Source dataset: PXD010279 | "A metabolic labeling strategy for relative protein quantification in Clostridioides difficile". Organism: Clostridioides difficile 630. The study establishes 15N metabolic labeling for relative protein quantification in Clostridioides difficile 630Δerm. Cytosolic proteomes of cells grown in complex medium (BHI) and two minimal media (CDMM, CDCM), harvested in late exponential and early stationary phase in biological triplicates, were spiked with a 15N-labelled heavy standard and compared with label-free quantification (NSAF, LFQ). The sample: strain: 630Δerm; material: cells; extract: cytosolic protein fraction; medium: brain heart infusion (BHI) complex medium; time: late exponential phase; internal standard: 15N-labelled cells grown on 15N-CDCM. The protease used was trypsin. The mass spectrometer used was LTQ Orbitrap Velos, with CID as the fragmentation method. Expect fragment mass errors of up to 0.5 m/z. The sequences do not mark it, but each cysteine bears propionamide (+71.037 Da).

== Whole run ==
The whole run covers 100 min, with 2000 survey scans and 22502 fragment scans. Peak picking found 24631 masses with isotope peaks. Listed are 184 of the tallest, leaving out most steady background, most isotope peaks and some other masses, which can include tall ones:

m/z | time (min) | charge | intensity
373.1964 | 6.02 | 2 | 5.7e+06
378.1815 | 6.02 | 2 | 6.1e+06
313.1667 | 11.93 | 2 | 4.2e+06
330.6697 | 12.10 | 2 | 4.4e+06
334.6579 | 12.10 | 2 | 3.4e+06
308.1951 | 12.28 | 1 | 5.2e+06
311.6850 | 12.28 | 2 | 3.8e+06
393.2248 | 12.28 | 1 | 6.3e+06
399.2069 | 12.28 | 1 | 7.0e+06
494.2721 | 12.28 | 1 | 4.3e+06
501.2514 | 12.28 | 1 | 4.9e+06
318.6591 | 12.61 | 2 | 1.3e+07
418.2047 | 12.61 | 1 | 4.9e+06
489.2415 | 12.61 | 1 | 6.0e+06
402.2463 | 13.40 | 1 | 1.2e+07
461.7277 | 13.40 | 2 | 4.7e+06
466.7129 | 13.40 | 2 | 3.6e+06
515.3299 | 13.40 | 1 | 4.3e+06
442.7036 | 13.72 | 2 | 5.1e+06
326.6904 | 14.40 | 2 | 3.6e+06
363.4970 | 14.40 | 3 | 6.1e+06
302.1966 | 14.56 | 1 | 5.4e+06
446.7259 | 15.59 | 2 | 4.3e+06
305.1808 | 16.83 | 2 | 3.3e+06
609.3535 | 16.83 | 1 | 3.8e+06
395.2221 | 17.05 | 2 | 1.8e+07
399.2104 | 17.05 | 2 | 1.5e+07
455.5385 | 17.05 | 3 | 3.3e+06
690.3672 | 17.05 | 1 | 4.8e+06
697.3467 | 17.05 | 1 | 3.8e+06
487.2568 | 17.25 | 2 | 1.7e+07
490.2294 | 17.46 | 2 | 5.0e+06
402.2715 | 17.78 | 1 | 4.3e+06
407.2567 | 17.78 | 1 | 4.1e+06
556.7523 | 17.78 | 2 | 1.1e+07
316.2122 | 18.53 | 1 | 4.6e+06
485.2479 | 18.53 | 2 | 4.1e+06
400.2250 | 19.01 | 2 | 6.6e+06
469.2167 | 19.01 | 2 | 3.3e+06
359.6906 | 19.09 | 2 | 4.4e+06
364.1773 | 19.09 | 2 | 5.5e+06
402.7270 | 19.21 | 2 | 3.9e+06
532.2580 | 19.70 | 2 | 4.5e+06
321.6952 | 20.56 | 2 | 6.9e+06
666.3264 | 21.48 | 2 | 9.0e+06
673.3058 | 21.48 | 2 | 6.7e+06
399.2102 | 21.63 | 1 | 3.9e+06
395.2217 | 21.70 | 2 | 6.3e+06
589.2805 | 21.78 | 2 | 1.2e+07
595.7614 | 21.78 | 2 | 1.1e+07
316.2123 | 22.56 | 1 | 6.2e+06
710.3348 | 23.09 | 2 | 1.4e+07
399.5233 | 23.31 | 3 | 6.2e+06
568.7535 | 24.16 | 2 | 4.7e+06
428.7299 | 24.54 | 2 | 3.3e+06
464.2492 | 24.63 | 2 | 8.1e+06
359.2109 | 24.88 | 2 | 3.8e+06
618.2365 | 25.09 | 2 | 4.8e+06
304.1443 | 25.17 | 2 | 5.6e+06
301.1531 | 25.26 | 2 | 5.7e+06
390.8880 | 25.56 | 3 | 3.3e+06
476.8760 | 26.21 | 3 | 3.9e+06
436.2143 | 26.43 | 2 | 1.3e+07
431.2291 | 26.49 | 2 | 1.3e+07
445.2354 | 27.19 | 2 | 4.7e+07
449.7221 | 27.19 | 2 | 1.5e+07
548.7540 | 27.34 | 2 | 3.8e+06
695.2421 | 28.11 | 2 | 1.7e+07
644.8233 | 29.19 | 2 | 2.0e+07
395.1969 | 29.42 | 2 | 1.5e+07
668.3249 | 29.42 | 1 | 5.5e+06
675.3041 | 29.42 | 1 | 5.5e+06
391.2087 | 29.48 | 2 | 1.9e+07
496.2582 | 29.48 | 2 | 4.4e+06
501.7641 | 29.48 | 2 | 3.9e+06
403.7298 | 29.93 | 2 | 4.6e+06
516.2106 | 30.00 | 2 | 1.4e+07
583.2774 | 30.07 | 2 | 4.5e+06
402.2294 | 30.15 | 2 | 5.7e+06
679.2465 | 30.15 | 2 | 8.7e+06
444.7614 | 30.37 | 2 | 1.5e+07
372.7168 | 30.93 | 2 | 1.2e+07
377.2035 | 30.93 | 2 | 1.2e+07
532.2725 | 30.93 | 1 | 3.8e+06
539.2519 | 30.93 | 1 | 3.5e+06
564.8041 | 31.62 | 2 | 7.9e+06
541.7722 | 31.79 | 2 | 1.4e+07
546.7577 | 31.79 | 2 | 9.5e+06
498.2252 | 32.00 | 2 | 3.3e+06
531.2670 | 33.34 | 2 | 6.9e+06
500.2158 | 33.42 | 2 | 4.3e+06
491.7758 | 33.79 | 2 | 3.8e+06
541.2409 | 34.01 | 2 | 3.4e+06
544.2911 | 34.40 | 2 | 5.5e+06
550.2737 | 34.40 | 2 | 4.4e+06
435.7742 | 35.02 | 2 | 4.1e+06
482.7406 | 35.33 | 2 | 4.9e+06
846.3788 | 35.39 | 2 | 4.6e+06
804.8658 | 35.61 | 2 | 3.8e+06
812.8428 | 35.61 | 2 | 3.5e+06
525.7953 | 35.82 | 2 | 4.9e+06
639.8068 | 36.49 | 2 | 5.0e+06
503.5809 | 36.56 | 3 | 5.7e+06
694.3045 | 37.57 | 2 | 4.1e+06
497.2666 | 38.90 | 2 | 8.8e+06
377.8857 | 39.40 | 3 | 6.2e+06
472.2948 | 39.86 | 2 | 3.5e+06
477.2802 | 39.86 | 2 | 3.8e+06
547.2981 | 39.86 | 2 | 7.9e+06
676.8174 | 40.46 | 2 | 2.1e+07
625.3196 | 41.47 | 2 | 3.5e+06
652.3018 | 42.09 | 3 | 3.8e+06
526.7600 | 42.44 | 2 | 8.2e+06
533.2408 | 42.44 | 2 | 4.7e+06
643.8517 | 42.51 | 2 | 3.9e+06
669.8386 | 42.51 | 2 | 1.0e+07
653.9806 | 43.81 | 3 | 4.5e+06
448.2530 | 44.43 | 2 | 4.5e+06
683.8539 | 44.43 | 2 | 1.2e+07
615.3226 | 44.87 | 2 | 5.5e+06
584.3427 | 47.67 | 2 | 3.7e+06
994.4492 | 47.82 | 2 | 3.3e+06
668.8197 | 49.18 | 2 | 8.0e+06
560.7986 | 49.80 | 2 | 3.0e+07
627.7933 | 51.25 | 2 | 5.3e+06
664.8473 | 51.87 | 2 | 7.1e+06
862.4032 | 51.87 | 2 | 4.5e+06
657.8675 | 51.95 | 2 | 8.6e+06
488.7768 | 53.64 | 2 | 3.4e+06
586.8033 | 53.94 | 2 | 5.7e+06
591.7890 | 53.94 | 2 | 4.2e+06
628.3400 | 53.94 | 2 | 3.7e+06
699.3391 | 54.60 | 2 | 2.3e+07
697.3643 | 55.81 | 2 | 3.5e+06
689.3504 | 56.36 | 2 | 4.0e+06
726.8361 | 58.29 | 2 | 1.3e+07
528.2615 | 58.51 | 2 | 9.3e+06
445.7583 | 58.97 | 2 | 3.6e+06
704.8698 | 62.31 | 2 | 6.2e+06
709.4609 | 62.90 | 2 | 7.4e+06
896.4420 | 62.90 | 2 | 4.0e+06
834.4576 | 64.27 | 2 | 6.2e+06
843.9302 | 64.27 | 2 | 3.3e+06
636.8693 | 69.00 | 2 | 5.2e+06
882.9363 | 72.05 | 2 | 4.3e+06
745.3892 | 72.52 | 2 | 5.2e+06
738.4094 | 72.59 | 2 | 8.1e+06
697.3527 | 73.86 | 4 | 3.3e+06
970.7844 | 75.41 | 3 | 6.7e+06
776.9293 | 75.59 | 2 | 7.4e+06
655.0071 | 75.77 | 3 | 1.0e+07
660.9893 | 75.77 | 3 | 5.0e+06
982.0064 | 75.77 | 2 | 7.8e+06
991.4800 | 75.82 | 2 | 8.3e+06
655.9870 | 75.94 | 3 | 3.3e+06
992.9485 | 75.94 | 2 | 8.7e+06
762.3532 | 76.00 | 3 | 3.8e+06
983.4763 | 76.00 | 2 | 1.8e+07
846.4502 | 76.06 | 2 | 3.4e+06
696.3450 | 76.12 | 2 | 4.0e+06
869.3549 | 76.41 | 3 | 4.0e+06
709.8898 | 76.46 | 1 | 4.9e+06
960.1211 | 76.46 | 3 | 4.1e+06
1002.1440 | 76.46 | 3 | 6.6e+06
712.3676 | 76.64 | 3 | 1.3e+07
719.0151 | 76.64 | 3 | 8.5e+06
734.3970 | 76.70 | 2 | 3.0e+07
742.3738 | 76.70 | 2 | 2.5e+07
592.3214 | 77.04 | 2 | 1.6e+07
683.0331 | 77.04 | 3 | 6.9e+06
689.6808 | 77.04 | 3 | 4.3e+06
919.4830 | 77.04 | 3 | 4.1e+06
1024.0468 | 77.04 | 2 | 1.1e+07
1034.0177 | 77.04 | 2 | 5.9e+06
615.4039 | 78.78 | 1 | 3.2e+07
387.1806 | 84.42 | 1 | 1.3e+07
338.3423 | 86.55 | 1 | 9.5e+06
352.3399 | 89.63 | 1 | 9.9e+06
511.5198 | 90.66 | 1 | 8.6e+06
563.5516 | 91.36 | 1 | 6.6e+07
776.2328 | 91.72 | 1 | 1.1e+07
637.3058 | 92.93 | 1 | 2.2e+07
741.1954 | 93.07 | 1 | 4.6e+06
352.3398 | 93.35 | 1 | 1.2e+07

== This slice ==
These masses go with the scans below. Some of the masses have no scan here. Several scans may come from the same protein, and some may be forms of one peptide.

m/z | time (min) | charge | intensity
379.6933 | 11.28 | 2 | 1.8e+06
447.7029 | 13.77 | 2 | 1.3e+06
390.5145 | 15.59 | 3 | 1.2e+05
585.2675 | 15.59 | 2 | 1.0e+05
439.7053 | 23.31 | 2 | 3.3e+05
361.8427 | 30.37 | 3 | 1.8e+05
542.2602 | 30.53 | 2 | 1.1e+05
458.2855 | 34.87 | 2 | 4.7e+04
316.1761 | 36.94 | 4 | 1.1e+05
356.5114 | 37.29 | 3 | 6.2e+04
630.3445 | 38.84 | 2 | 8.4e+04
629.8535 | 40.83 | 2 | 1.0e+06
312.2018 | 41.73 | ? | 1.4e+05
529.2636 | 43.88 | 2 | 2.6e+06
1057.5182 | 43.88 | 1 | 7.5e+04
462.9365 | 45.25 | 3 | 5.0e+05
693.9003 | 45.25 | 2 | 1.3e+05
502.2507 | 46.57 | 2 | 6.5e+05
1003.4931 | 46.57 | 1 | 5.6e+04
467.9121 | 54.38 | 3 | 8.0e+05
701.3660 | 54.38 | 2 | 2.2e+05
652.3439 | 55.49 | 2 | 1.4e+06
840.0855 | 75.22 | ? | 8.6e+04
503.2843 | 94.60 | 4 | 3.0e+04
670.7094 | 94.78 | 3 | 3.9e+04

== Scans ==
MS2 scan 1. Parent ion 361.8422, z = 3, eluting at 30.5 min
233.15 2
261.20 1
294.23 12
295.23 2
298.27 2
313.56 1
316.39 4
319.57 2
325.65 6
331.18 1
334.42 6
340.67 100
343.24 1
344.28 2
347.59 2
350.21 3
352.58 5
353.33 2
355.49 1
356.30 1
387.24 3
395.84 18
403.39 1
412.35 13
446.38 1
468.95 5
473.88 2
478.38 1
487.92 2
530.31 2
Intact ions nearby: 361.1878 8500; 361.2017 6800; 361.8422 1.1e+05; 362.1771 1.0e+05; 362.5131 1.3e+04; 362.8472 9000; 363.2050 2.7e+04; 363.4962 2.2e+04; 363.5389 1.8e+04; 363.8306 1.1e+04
Leading candidate: M[Oxidation]LEREDFK [secure, 98%]
Source protein: Tyrosine--tRNA ligase (tyrS, Q18C40)
Ion assignments:
- a2, 233.15
- y2, 294.23
- y5^2, 347.59
- b6^2, 395.84
- y6^2, 412.35
- y7^2, 468.95

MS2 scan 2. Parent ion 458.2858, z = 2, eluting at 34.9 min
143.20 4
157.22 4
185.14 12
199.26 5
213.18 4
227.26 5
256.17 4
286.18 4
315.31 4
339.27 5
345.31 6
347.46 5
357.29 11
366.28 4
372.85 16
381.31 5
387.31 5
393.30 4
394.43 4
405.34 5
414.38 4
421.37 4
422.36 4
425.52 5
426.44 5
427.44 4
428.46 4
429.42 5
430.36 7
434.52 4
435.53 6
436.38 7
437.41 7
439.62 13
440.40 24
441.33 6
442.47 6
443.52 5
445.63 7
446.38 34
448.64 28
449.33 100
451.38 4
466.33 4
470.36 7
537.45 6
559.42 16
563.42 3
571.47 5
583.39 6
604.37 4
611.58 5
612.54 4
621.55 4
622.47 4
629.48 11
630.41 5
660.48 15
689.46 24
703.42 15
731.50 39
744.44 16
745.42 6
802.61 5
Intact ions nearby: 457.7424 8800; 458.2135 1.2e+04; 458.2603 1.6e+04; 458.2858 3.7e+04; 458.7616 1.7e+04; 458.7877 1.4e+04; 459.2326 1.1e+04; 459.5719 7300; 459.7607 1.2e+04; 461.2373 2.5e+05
Leading candidate: LAATITVAR [secure, 99%]
Source protein: Tyrosine--tRNA ligase (tyrS, Q18C40)
Ion assignments:
- b2, 185.14
- b3, 256.17
- b4-18, 339.27
- y3, 345.31
- b4, 357.29
- y4, 446.38
- prec-18^2, 449.33
- b5, 470.36
- y5, 559.42
- b6, 571.47
- y6, 660.48
- y7, 731.50
- y8, 802.61

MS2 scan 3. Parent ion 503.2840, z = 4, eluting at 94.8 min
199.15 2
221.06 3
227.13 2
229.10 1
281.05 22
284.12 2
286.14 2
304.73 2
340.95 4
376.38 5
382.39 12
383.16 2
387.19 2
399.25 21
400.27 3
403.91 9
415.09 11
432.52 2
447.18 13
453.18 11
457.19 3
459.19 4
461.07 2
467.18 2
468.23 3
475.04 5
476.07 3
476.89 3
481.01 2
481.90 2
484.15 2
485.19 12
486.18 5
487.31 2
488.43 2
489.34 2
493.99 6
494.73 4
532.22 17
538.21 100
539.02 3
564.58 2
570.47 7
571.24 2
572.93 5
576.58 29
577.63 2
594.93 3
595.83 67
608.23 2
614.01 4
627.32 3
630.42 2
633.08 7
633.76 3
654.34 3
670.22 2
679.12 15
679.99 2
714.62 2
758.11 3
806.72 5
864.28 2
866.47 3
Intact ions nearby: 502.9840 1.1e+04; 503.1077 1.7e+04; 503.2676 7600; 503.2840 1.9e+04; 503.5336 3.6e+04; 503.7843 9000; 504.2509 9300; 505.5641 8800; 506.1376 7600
Leading candidate: LGLDPSAPDIHLGHTVVLR [secure, 99%]
Source protein: Tyrosine--tRNA ligase (tyrS, Q18C40)
Ion assignments:
- b3, 284.12
- y3, 387.19
- b4, 399.25
- b4 13C, 400.27
- y12^3, 453.18
- y15-18^3, 532.22
- y15^3, 538.21
- y10^2, 572.93
- y16^3, 576.58
- b7, 654.34
- y12^2, 679.12
- y13^2, 714.62
- y14^2, 758.11
- b9, 866.47

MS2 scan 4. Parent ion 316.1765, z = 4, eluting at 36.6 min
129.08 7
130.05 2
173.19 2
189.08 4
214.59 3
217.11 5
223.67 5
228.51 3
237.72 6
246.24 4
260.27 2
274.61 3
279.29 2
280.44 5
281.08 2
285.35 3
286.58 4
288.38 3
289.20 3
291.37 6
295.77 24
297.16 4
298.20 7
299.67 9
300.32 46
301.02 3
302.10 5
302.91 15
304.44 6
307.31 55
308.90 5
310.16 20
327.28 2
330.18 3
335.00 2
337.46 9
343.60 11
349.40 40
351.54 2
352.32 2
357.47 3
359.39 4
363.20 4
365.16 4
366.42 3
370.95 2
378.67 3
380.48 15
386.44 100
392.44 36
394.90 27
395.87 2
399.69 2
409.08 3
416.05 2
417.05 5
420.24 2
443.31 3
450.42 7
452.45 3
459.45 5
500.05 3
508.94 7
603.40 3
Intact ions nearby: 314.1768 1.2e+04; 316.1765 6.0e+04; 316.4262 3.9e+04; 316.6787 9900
Leading candidate: SEKEGKPM[Oxidation]IVK [probable, 95%]
Source protein: Tyrosine--tRNA ligase (tyrS, Q18C40)
Ion assignments:
- b2, 217.11
- y2, 246.24
- y9^3, 349.40
- y3, 359.39
- y10^3, 392.44
- y7^2, 394.90
- y5, 603.40

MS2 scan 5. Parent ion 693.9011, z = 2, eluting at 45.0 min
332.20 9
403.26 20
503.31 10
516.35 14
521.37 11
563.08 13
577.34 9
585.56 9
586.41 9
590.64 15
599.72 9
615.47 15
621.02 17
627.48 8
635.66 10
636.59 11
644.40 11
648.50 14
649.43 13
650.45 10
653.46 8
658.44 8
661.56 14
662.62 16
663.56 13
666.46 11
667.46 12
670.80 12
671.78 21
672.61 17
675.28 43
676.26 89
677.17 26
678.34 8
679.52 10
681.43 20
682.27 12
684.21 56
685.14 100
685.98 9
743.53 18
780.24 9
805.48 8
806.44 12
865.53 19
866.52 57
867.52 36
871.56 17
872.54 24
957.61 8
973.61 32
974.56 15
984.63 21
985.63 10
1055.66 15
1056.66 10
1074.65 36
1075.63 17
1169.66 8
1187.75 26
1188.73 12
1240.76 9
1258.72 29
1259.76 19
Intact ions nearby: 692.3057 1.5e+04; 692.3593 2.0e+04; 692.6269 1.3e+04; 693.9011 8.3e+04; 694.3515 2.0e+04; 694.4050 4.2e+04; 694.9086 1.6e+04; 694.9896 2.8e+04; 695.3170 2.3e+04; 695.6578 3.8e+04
Leading candidate: KALTTEQVLANAK [secure, 99%]
Source protein: Tyrosine--tRNA ligase (tyrS, Q18C40)
Ion assignments:
- y3, 332.20
- y4, 403.26
- y5, 516.35
- b11^2 or y11-18^2, 585.56
- y6, 615.47
- b12^2 or y12-18^2, 621.02
- b6-17, 627.48
- b6, 644.40
- prec-18^2, 685.14
- y7, 743.53
- b8, 871.56
- y8, 872.54
- y9, 973.61
- y9 13C, 974.56
- b9, 984.63
- b9 13C, 985.63
- b10, 1055.66
- y10, 1074.65
- y10 13C, 1075.63
- b11, 1169.66
- y11, 1187.75
- y11 13C, 1188.73
- b12, 1240.76
- y12, 1258.72
- y12 13C, 1259.76

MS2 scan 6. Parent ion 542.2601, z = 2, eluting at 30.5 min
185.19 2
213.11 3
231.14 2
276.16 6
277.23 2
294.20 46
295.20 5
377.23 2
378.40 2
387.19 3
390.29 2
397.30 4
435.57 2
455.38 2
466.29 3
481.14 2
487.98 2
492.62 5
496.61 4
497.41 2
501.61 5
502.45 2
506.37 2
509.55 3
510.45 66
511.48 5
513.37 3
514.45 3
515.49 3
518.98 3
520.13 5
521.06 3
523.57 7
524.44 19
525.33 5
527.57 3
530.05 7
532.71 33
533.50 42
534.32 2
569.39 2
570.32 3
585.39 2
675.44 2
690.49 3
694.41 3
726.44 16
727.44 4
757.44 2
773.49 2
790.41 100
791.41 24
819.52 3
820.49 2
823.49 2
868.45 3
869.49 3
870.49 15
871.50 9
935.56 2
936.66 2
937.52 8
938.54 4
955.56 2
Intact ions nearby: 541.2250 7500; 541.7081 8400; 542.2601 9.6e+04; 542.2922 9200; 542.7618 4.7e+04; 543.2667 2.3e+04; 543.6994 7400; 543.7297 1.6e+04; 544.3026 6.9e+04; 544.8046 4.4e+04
Leading candidate: M[Oxidation]LEREDFK [secure, 99%]
Source protein: Tyrosine--tRNA ligase (tyrS, Q18C40)
Ion assignments:
- y2-18, 276.16
- y2, 294.20
- b3, 390.29
- prec-18^2, 533.50
- b5, 675.44
- y5, 694.41
- b6, 790.41
- b6 13C, 791.41
- y6, 823.49
- b7, 937.52
- b7 13C, 938.54

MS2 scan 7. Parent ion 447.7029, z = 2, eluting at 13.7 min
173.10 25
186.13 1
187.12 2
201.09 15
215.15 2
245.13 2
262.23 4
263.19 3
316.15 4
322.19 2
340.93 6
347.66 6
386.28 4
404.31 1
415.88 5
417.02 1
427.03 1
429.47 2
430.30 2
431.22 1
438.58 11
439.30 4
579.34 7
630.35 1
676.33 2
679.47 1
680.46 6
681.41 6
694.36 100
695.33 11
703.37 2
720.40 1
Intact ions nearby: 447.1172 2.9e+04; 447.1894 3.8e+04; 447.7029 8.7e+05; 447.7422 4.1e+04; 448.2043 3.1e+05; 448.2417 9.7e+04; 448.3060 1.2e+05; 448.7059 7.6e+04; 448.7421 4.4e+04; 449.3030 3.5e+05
Leading candidate: SIDEQM[Oxidation]R [secure, 99%]
Source protein: Tyrosine--tRNA ligase (tyrS, Q18C40)
Ion assignments:
- a2, 173.10
- b2, 201.09
- b3, 316.15
- y2, 322.19
- y5^2, 347.66
- prec-18^2, 438.58
- y4, 579.34
- y5, 694.36
- y5 13C, 695.33
- b6-17, 703.37

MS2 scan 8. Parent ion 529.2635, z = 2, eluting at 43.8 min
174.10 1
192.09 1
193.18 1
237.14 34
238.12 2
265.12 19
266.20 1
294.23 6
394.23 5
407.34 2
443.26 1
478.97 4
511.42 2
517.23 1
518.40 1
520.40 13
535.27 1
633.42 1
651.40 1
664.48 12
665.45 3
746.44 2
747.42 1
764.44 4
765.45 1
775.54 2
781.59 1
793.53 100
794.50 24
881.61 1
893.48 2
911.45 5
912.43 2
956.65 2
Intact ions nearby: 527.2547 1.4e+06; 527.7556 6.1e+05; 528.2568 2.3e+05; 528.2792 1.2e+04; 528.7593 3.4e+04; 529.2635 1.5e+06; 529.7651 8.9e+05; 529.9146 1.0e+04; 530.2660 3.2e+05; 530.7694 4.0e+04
Leading candidate: TYEEQIFK [secure, 99%]
Source protein: Tyrosine--tRNA ligase (tyrS, Q18C40)
Ion assignments:
- a2, 237.14
- b2, 265.12
- y2, 294.23
- b3, 394.23
- y3, 407.34
- y7^2, 478.97
- prec-18^2, 520.40
- y5, 664.48
- y5 13C, 665.45
- b6-18, 746.44
- b6, 764.44
- b6 13C, 765.45
- y6, 793.53
- y6 13C, 794.50
- b7-18, 893.48
- b7, 911.45
- b7 13C, 912.43

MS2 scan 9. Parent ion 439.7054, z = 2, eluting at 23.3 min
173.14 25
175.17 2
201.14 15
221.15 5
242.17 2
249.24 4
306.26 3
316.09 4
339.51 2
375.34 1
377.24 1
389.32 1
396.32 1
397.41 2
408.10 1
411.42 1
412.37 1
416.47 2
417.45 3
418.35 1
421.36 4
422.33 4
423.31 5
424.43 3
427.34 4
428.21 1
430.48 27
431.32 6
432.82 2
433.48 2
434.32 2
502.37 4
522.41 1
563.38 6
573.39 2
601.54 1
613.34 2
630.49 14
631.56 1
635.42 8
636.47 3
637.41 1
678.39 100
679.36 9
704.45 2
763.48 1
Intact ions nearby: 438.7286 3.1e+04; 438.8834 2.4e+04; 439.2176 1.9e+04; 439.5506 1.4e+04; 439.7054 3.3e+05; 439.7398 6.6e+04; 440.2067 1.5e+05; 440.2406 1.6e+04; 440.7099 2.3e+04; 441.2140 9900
Relative to scan 7, the neutral mass is about 16.00 Da lighter. Shared peaks include scan 7's b2 and b3. Shifted by that mass: that scan's y2 to 306.26, y4 to 563.38, y5 to 678.39.
Leading candidate: SIDEQMR [secure, 99%]
Source protein: Tyrosine--tRNA ligase (tyrS, Q18C40)
Ion assignments:
- a2, 173.14
- b2, 201.14
- y2, 306.26
- b3, 316.09
- b4-18, 427.34
- b4-18 13C, 428.21
- y4, 563.38
- y5, 678.39
- y5 13C, 679.36
- b6, 704.45

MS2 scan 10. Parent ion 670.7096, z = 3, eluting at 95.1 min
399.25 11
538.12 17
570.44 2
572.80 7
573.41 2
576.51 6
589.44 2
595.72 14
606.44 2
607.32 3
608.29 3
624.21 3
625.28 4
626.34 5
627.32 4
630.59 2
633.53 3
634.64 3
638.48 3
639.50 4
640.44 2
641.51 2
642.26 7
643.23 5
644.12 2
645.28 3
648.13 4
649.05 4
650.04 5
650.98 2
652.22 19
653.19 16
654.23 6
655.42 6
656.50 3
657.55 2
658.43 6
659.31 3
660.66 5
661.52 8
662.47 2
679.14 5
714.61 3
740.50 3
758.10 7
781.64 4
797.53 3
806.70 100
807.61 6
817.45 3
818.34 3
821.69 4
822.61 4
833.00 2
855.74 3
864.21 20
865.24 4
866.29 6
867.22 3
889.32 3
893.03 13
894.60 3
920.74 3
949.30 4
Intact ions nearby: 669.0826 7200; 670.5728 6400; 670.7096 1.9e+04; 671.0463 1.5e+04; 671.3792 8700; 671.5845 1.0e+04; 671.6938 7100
Same neutral mass as scan 3, at another charge and at about the same time. Shared peaks include that scan's b4, b9 and y15^3.
Leading candidate: LGLDPSAPDIHLGHTVVLR [secure, 99%]
Source protein: Tyrosine--tRNA ligase (tyrS, Q18C40)
Ion assignments:
- b4, 399.25
- y15^3, 538.12
- y15^2, 806.70
- y16^2, 864.21
- b9, 866.29
- b9 13C, 867.22

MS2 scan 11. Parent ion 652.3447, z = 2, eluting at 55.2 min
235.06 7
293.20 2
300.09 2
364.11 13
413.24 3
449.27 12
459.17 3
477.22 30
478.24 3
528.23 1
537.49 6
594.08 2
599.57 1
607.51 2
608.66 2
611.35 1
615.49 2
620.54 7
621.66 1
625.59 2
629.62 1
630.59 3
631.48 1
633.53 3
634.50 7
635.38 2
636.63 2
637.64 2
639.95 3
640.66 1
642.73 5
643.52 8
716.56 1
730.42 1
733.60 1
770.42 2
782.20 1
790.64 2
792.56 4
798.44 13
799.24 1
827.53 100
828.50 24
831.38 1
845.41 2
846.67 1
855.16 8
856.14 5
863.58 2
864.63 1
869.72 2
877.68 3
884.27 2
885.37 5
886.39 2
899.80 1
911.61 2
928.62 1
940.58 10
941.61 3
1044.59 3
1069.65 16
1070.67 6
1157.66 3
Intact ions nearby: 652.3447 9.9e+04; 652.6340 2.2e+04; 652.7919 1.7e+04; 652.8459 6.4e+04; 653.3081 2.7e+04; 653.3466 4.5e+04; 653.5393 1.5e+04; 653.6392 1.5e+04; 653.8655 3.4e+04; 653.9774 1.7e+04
Leading candidate: SM[Oxidation]EIPDELIIK [secure, 99%]
Source protein: Tyrosine--tRNA ligase (tyrS, Q18C40)
Ion assignments:
- b2, 235.06
- b3, 364.11
- a4, 449.27
- b4-18, 459.17
- b4, 477.22
- b4 13C, 478.24
- prec-18^2, 643.52
- y7, 827.53
- y7 13C, 828.50
- y8, 940.58
- y8 13C, 941.61
- b9, 1044.59
- y9, 1069.65
- y9 13C, 1070.67
- b10, 1157.66

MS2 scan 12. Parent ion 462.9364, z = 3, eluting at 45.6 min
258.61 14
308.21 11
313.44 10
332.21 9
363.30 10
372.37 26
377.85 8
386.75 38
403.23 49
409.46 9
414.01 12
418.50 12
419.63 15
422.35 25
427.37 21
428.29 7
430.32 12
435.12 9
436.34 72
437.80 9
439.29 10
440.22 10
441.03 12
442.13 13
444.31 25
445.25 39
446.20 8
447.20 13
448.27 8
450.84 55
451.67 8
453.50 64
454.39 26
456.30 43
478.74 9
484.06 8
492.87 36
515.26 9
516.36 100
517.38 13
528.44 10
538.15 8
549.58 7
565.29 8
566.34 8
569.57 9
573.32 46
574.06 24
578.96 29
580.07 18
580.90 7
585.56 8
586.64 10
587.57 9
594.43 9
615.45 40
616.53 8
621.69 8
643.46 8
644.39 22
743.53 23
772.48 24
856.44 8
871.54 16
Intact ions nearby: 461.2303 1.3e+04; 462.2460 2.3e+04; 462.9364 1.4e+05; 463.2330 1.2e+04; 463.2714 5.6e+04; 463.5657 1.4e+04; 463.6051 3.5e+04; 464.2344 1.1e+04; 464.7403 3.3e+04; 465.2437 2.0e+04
The same neutral mass as scan 5, at another charge. Recurring here: scan 5's b6, b8, y3, y4, y5, y6 and y7.
Leading candidate: KALTTEQVLANAK [secure, 99%]
Source protein: Tyrosine--tRNA ligase (tyrS, Q18C40)
Ion assignments:
- y6^2, 308.21
- y3, 332.21
- y7^2, 372.37
- b7^2, 386.75
- y4, 403.23
- b8^2, 436.34
- b9-18^2, 484.06
- b9^2, 492.87
- y5, 516.36
- y5 13C, 517.38
- b10^2, 528.44
- y11^2, 594.43
- y6, 615.45
- y6 13C, 616.53
- b6, 644.39
- y7, 743.53
- b7, 772.48
- b8, 871.54

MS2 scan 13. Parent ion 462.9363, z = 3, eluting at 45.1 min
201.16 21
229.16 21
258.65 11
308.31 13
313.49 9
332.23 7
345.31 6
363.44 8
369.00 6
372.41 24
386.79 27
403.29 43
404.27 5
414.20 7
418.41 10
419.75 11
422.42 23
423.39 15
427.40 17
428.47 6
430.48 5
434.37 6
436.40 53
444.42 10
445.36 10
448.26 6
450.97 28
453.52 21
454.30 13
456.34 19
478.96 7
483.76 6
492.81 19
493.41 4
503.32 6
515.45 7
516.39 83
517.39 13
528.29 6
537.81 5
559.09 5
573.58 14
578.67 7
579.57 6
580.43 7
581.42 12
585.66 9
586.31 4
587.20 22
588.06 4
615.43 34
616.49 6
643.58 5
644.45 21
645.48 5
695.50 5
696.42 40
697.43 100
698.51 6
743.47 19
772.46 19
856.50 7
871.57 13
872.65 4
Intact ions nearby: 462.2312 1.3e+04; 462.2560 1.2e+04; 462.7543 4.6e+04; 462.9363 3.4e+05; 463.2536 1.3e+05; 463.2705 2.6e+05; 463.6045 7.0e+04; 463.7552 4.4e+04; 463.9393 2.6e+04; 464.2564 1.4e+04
The same precursor as scan 12 and at about the same time. The peaks in common include scan 12's b9^2, y3, y4, y5, y6, y6^2, y7 and y7^2.
Leading candidate: KALTTEQVLANAK [secure, 99%]
Source protein: Tyrosine--tRNA ligase (tyrS, Q18C40)
Ion assignments:
- y2-17, 201.16
- y6^2, 308.31
- y3, 332.23
- y7^2, 372.41
- b7^2, 386.79
- y4, 403.29
- y4 13C, 404.27
- b8-18^2, 427.40
- b8^2, 436.40
- b9^2, 492.81
- b5, 515.45
- y5, 516.39
- y5 13C, 517.39
- y10^2, 537.81
- b11^2 or y11-18^2, 585.66
- y6, 615.43
- y6 13C, 616.49
- b6, 644.45
- b6 13C, 645.48
- y7, 743.47
- b7, 772.46
- b8, 871.57

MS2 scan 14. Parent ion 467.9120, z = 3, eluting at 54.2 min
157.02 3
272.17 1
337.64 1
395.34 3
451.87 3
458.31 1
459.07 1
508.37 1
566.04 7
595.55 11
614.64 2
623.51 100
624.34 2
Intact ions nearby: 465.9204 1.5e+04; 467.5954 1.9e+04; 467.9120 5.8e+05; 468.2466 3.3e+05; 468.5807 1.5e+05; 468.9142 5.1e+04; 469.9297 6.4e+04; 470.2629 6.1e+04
Leading candidate: GVDDLIDEKELR [secure, 99%]
Source protein: Tyrosine--tRNA ligase (tyrS, Q18C40)
Ion assignments:
- y6^2, 395.34
- y7^2, 451.87
- y9^2, 566.04
- b6-18, 595.55
- y10^2, 623.51

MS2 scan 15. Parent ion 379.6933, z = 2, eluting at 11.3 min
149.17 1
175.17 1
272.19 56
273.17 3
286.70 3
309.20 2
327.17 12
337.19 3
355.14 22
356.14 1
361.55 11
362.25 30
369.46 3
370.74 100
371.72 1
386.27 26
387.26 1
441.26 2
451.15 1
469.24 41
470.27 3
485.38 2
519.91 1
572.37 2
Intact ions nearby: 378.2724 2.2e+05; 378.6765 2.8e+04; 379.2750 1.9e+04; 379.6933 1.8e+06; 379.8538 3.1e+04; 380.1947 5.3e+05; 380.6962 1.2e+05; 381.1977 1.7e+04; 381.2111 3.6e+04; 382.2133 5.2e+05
Leading candidate: EGSVNPR [secure, 99%]
Source protein: Tyrosine--tRNA ligase (tyrS, Q18C40)
Ion assignments:
- y1, 175.17
- y2, 272.19
- y5^2, 286.70
- b4-18, 355.14
- b4-18 13C, 356.14
- prec-18^2, 370.74
- y3, 386.27
- y3 13C, 387.26
- b5-18, 469.24
- y4, 485.38

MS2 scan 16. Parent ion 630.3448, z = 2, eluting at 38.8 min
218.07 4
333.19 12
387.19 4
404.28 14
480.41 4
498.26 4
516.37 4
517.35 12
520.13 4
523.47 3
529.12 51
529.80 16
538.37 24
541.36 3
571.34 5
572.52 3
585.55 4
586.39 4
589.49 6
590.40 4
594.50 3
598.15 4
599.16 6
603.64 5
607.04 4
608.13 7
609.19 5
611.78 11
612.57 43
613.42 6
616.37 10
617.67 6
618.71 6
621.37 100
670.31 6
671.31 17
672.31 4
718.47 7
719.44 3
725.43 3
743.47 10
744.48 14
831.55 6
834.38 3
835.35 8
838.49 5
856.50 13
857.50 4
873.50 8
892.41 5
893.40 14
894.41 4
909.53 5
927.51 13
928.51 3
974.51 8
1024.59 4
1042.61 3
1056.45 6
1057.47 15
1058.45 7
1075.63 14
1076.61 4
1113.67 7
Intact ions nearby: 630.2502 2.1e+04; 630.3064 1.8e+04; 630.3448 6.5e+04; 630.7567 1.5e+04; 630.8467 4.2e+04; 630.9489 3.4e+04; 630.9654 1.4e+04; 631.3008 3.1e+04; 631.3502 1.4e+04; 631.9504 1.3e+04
Against scan 5, this peptide measures about 127.11 Da lighter. Moved by the same mass: that scan's b11 to 1042.61 (b10 here), b12 to 1113.67 (b11 here), y7 to 616.37 (y6 here).
Leading candidate: ALTTEQVLAN[Deamidated]AK [secure, 99%]
Source protein: Tyrosine--tRNA ligase (tyrS, Q18C40)
Ion assignments:
- y2, 218.07
- y3, 333.19
- y4, 404.28
- b5-18, 498.26
- b5, 516.37
- y5, 517.35
- y10^2, 538.37
- y6, 616.37
- prec-18^2, 621.37
- b7-18, 725.43
- b7, 743.47
- y7, 744.48
- b8-18, 838.49
- b8, 856.50
- b8 13C, 857.50
- y8, 873.50
- b9-18, 909.53
- b9, 927.51
- b9 13C, 928.51
- y9, 974.51
- b10-18, 1024.59
- b10, 1042.61
- y10, 1075.63
- y10 13C, 1076.61
- b11, 1113.67

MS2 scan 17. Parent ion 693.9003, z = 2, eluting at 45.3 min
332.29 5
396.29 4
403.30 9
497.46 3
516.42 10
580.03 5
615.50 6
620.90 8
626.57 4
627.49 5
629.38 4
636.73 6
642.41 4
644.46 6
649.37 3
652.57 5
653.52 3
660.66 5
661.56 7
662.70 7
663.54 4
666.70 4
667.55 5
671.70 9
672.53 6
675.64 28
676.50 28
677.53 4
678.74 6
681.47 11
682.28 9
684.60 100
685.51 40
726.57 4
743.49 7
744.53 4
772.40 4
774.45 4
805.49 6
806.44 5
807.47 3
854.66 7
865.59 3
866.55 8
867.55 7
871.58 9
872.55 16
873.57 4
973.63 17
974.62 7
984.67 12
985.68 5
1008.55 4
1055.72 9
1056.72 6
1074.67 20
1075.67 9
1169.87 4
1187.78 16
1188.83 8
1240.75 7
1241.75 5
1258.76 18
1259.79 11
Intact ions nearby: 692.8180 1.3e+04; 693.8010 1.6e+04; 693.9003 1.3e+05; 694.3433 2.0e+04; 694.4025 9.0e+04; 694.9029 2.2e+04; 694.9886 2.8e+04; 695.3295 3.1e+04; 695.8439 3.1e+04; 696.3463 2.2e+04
The same neutral mass as scan 13, at another charge and at about the same time. Recurring here: scan 13's b6, b7, b8, y3, y4, y5, y6 and y7.
Leading candidate: KALTTEQVLANAK [secure, 99%]
Source protein: Tyrosine--tRNA ligase (tyrS, Q18C40)
Ion assignments:
- y3, 332.29
- b4-18, 396.29
- y4, 403.30
- b5-18, 497.46
- y5, 516.42
- y6, 615.50
- b12^2 or y12-18^2, 620.90
- b6-17, 627.49
- b6, 644.46
- prec-18^2, 684.60
- y7-17, 726.57
- y7, 743.49
- b7, 772.40
- b8, 871.58
- y8, 872.55
- y8 13C, 873.57
- y9, 973.63
- y9 13C, 974.62
- b9, 984.67
- b9 13C, 985.68
- b10, 1055.72
- y10, 1074.67
- y10 13C, 1075.67
- y11, 1187.78
- y11 13C, 1188.83
- y12, 1258.76
- y12 13C, 1259.79

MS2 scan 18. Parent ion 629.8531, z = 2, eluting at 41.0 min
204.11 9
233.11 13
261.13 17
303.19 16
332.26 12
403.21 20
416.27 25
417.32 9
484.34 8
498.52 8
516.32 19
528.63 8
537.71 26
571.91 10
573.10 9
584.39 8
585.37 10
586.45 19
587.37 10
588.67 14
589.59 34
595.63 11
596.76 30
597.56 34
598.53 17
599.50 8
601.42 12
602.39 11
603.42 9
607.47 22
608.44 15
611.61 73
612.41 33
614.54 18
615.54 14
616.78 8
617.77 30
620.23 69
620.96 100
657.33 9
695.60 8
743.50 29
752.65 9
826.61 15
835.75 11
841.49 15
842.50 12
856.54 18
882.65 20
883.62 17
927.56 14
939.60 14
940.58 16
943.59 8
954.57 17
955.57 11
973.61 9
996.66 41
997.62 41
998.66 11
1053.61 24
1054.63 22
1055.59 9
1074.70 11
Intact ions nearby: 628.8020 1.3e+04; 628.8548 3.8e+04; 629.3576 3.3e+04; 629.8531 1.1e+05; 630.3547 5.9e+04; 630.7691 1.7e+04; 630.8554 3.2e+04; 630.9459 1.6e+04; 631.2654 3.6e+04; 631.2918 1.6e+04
Compared with scan 17, this peptide measures about 128.09 Da lighter. Shared peaks include that scan's y3, y4, y7, y9 and y10. Moved by the same mass: scan 17's b9 to 856.54 (b8 here), b10 to 927.56 (b9 here).
Leading candidate: ALTTEQVLANAK [secure, 98%]
Source protein: Tyrosine--tRNA ligase (tyrS, Q18C40)
Ion assignments:
- y3, 332.26
- y4, 403.21
- b5 or y5, 516.32
- prec-18^2, 620.96
- y7, 743.50
- b8, 856.54
- b9, 927.56
- y9, 973.61
- y10, 1074.70

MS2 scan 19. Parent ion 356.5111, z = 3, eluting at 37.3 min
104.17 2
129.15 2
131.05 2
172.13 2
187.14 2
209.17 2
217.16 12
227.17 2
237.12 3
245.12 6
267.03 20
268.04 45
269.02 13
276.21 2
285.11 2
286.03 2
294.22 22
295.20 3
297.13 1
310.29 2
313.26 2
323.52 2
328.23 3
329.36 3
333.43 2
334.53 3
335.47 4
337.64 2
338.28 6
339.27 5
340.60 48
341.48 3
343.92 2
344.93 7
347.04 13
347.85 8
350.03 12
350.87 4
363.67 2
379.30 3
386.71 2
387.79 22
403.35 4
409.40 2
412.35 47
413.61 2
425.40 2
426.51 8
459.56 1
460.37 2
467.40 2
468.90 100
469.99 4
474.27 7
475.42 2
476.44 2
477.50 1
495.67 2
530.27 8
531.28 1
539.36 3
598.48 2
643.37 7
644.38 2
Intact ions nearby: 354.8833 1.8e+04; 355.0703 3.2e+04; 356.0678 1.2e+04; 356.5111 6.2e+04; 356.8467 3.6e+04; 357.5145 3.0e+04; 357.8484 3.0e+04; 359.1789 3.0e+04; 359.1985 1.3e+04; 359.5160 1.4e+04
Compared with scan 1, this peptide measures about 15.99 Da lighter. The peaks in common include scan 1's y2, y6^2 and y7^2. Moved by the same mass, divided by the ion's charge: that scan's b6^2 to 387.79.
Leading candidate: MLEREDFK [secure, 99%]
Source protein: Tyrosine--tRNA ligase (tyrS, Q18C40)
Ion assignments:
- a2, 217.16
- b2, 245.12
- y2, 294.22
- b6^2, 387.79
- y6^2, 412.35
- y7^2, 468.90
- b4, 530.27
- b4 13C, 531.28

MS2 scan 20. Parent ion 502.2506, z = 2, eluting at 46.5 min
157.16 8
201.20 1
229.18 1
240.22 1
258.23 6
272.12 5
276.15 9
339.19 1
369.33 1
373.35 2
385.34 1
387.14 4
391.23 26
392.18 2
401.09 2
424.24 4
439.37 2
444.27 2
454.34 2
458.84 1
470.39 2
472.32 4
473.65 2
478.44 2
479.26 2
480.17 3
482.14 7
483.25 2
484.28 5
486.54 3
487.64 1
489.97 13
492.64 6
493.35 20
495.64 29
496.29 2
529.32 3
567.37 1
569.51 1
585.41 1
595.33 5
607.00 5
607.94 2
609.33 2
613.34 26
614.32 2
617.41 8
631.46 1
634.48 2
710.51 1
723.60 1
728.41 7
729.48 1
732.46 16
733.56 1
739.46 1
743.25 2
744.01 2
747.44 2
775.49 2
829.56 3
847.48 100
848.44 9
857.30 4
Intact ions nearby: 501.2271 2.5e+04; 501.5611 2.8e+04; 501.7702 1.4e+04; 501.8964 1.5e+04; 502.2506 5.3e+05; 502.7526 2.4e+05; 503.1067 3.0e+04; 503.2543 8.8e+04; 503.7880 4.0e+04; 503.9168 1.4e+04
Leading candidate: GVDDLIDEK [secure, 99%]
Source protein: Tyrosine--tRNA ligase (tyrS, Q18C40)
Ion assignments:
- b2, 157.16
- y2-18, 258.23
- b3, 272.12
- y2, 276.15
- b4, 387.14
- y3, 391.23
- y3 13C, 392.18
- y7^2, 424.24
- a5, 472.32
- prec-18^2, 493.35
- b6-18, 595.33
- b6, 613.34
- b6 13C, 614.32
- y5, 617.41
- b7, 728.41
- b7 13C, 729.48
- y6, 732.46
- y6 13C, 733.56
- y7, 847.48
- y7 13C, 848.44
- b8, 857.30

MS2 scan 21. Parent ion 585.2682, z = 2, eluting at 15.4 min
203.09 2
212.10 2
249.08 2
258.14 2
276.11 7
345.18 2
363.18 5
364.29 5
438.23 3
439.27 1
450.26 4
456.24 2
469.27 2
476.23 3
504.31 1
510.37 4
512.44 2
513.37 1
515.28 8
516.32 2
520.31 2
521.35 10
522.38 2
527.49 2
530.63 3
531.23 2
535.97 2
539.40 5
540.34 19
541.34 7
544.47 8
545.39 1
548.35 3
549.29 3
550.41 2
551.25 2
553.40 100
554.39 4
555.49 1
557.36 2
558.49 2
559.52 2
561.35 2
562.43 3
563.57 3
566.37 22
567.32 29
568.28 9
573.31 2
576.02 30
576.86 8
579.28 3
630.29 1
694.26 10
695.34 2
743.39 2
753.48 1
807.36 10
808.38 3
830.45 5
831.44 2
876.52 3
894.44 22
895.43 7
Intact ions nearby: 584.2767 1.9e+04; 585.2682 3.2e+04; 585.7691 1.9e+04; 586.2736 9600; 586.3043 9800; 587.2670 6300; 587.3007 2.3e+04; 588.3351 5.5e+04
Relative to scan 7, this peptide measures about 275.13 Da heavier. Shared peaks include that scan's y4 and y5. Moved by the same mass: scan 7's b2 to 476.23 (b4 here).
Leading candidate: M[Oxidation]KSIDEQM[Oxidation]R [secure, 99%]
Source protein: Tyrosine--tRNA ligase (tyrS, Q18C40)
Ion assignments:
- b2, 276.11
- b3, 363.18
- y3, 450.26
- b4, 476.23
- b5-18, 573.31
- prec-18^2, 576.02
- y4, 579.28
- y5, 694.26
- y5 13C, 695.34
- y6, 807.36
- y6 13C, 808.38
- b7-18, 830.45
- y7, 894.44
- y7 13C, 895.43

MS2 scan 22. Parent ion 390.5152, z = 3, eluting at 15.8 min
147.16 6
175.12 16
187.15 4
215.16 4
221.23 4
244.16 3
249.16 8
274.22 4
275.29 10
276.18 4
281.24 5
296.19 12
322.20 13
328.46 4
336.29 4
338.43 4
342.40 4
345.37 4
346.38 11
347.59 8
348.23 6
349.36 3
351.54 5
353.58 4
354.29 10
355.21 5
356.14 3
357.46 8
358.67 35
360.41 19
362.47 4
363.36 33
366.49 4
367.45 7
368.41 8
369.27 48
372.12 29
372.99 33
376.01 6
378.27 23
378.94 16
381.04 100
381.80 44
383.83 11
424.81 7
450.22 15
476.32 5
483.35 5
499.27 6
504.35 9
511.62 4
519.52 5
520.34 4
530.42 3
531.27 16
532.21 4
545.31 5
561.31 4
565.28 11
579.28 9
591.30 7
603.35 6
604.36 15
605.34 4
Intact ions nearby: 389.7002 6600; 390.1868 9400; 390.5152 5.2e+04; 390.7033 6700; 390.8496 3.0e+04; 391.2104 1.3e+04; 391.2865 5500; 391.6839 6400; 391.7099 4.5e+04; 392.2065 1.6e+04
The same neutral mass as scan 21, at another charge and at about the same time. The peaks in common include that scan's b4, y3 and y4.
Leading candidate: M[Oxidation]KSIDEQM[Oxidation]R [secure, 99%]
Source protein: Tyrosine--tRNA ligase (tyrS, Q18C40)
Ion assignments:
- y1, 175.12
- b5^2, 296.19
- y2, 322.20
- y3, 450.22
- b4, 476.32
- y4, 579.28
- b5, 591.30

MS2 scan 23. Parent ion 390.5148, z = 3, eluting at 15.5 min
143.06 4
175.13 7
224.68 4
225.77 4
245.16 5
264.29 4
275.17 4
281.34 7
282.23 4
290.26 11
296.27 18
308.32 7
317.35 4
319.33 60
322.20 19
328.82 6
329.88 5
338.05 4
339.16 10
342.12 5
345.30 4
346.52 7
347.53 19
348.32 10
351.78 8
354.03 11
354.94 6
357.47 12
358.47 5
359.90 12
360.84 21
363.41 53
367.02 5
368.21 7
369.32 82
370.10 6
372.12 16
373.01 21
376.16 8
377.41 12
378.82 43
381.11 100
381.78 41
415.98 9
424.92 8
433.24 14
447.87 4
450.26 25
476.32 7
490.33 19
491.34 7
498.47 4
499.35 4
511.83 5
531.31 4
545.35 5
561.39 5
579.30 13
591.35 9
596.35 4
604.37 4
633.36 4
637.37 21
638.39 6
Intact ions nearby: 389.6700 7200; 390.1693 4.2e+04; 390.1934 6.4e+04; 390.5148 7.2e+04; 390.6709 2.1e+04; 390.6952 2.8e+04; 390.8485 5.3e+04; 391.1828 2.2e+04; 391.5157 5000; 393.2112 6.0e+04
The same neutral mass as scan 21, in a different charge state and at about the same time. Shared peaks include that scan's b3, b4, y3 and y4.
Leading candidate: M[Oxidation]KSIDEQM[Oxidation]R [secure, 99%]
Source protein: Tyrosine--tRNA ligase (tyrS, Q18C40)
Ion assignments:
- y1, 175.13
- y4^2, 290.26
- b5^2, 296.27
- y2, 322.20
- b6-18^2, 351.78
- b6^2, 360.84
- b3, 363.41
- y3-17, 433.24
- y3, 450.26
- b4, 476.32
- y8^2, 511.83
- y4, 579.30
- b5, 591.35

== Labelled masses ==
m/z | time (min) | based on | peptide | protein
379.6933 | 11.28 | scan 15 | EGSVNPR | tyrS
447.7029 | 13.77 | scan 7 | SIDEQM[Oxidation]R | tyrS
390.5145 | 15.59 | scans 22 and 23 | M[Oxidation]KSIDEQM[Oxidation]R | tyrS
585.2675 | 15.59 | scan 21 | M[Oxidation]KSIDEQM[Oxidation]R | tyrS
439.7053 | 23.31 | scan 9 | SIDEQMR | tyrS
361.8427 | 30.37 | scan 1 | M[Oxidation]LEREDFK | tyrS
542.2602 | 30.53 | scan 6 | M[Oxidation]LEREDFK | tyrS
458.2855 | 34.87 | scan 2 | LAATITVAR | tyrS
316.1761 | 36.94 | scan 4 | SEKEGKPM[Oxidation]IVK | tyrS
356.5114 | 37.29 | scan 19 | MLEREDFK | tyrS
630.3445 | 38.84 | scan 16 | ALTTEQVLAN[Deamidated]AK | tyrS
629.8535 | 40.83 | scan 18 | ALTTEQVLANAK | tyrS
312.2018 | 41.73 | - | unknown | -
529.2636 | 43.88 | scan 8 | TYEEQIFK | tyrS
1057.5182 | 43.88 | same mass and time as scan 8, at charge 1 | TYEEQIFK | tyrS
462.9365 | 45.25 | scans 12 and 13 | KALTTEQVLANAK | tyrS
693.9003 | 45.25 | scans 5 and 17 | KALTTEQVLANAK | tyrS
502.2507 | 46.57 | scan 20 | GVDDLIDEK | tyrS
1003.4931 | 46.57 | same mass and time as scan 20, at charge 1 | GVDDLIDEK | tyrS
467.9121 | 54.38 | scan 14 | GVDDLIDEKELR | tyrS
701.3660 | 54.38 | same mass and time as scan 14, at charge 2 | GVDDLIDEKELR | tyrS
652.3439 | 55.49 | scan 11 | SM[Oxidation]EIPDELIIK | tyrS
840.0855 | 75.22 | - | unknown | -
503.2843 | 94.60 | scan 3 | LGLDPSAPDIHLGHTVVLR | tyrS
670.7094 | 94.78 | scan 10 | LGLDPSAPDIHLGHTVVLR | tyrS

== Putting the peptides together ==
- Scans 1, 2, 3, 4, 5, 6, 7, 8, 9, 10, 11, 12, 13, 14, 15, 16, 17, 18, 19, 20, 21, 22 and 23: 13 peptides of Tyrosine--tRNA ligase (tyrS, Q18C40). These scans cover residues 1-9, 14-25, 31-60, 94-114, 141-157, 252-262 and 284-290 of its 402 residues.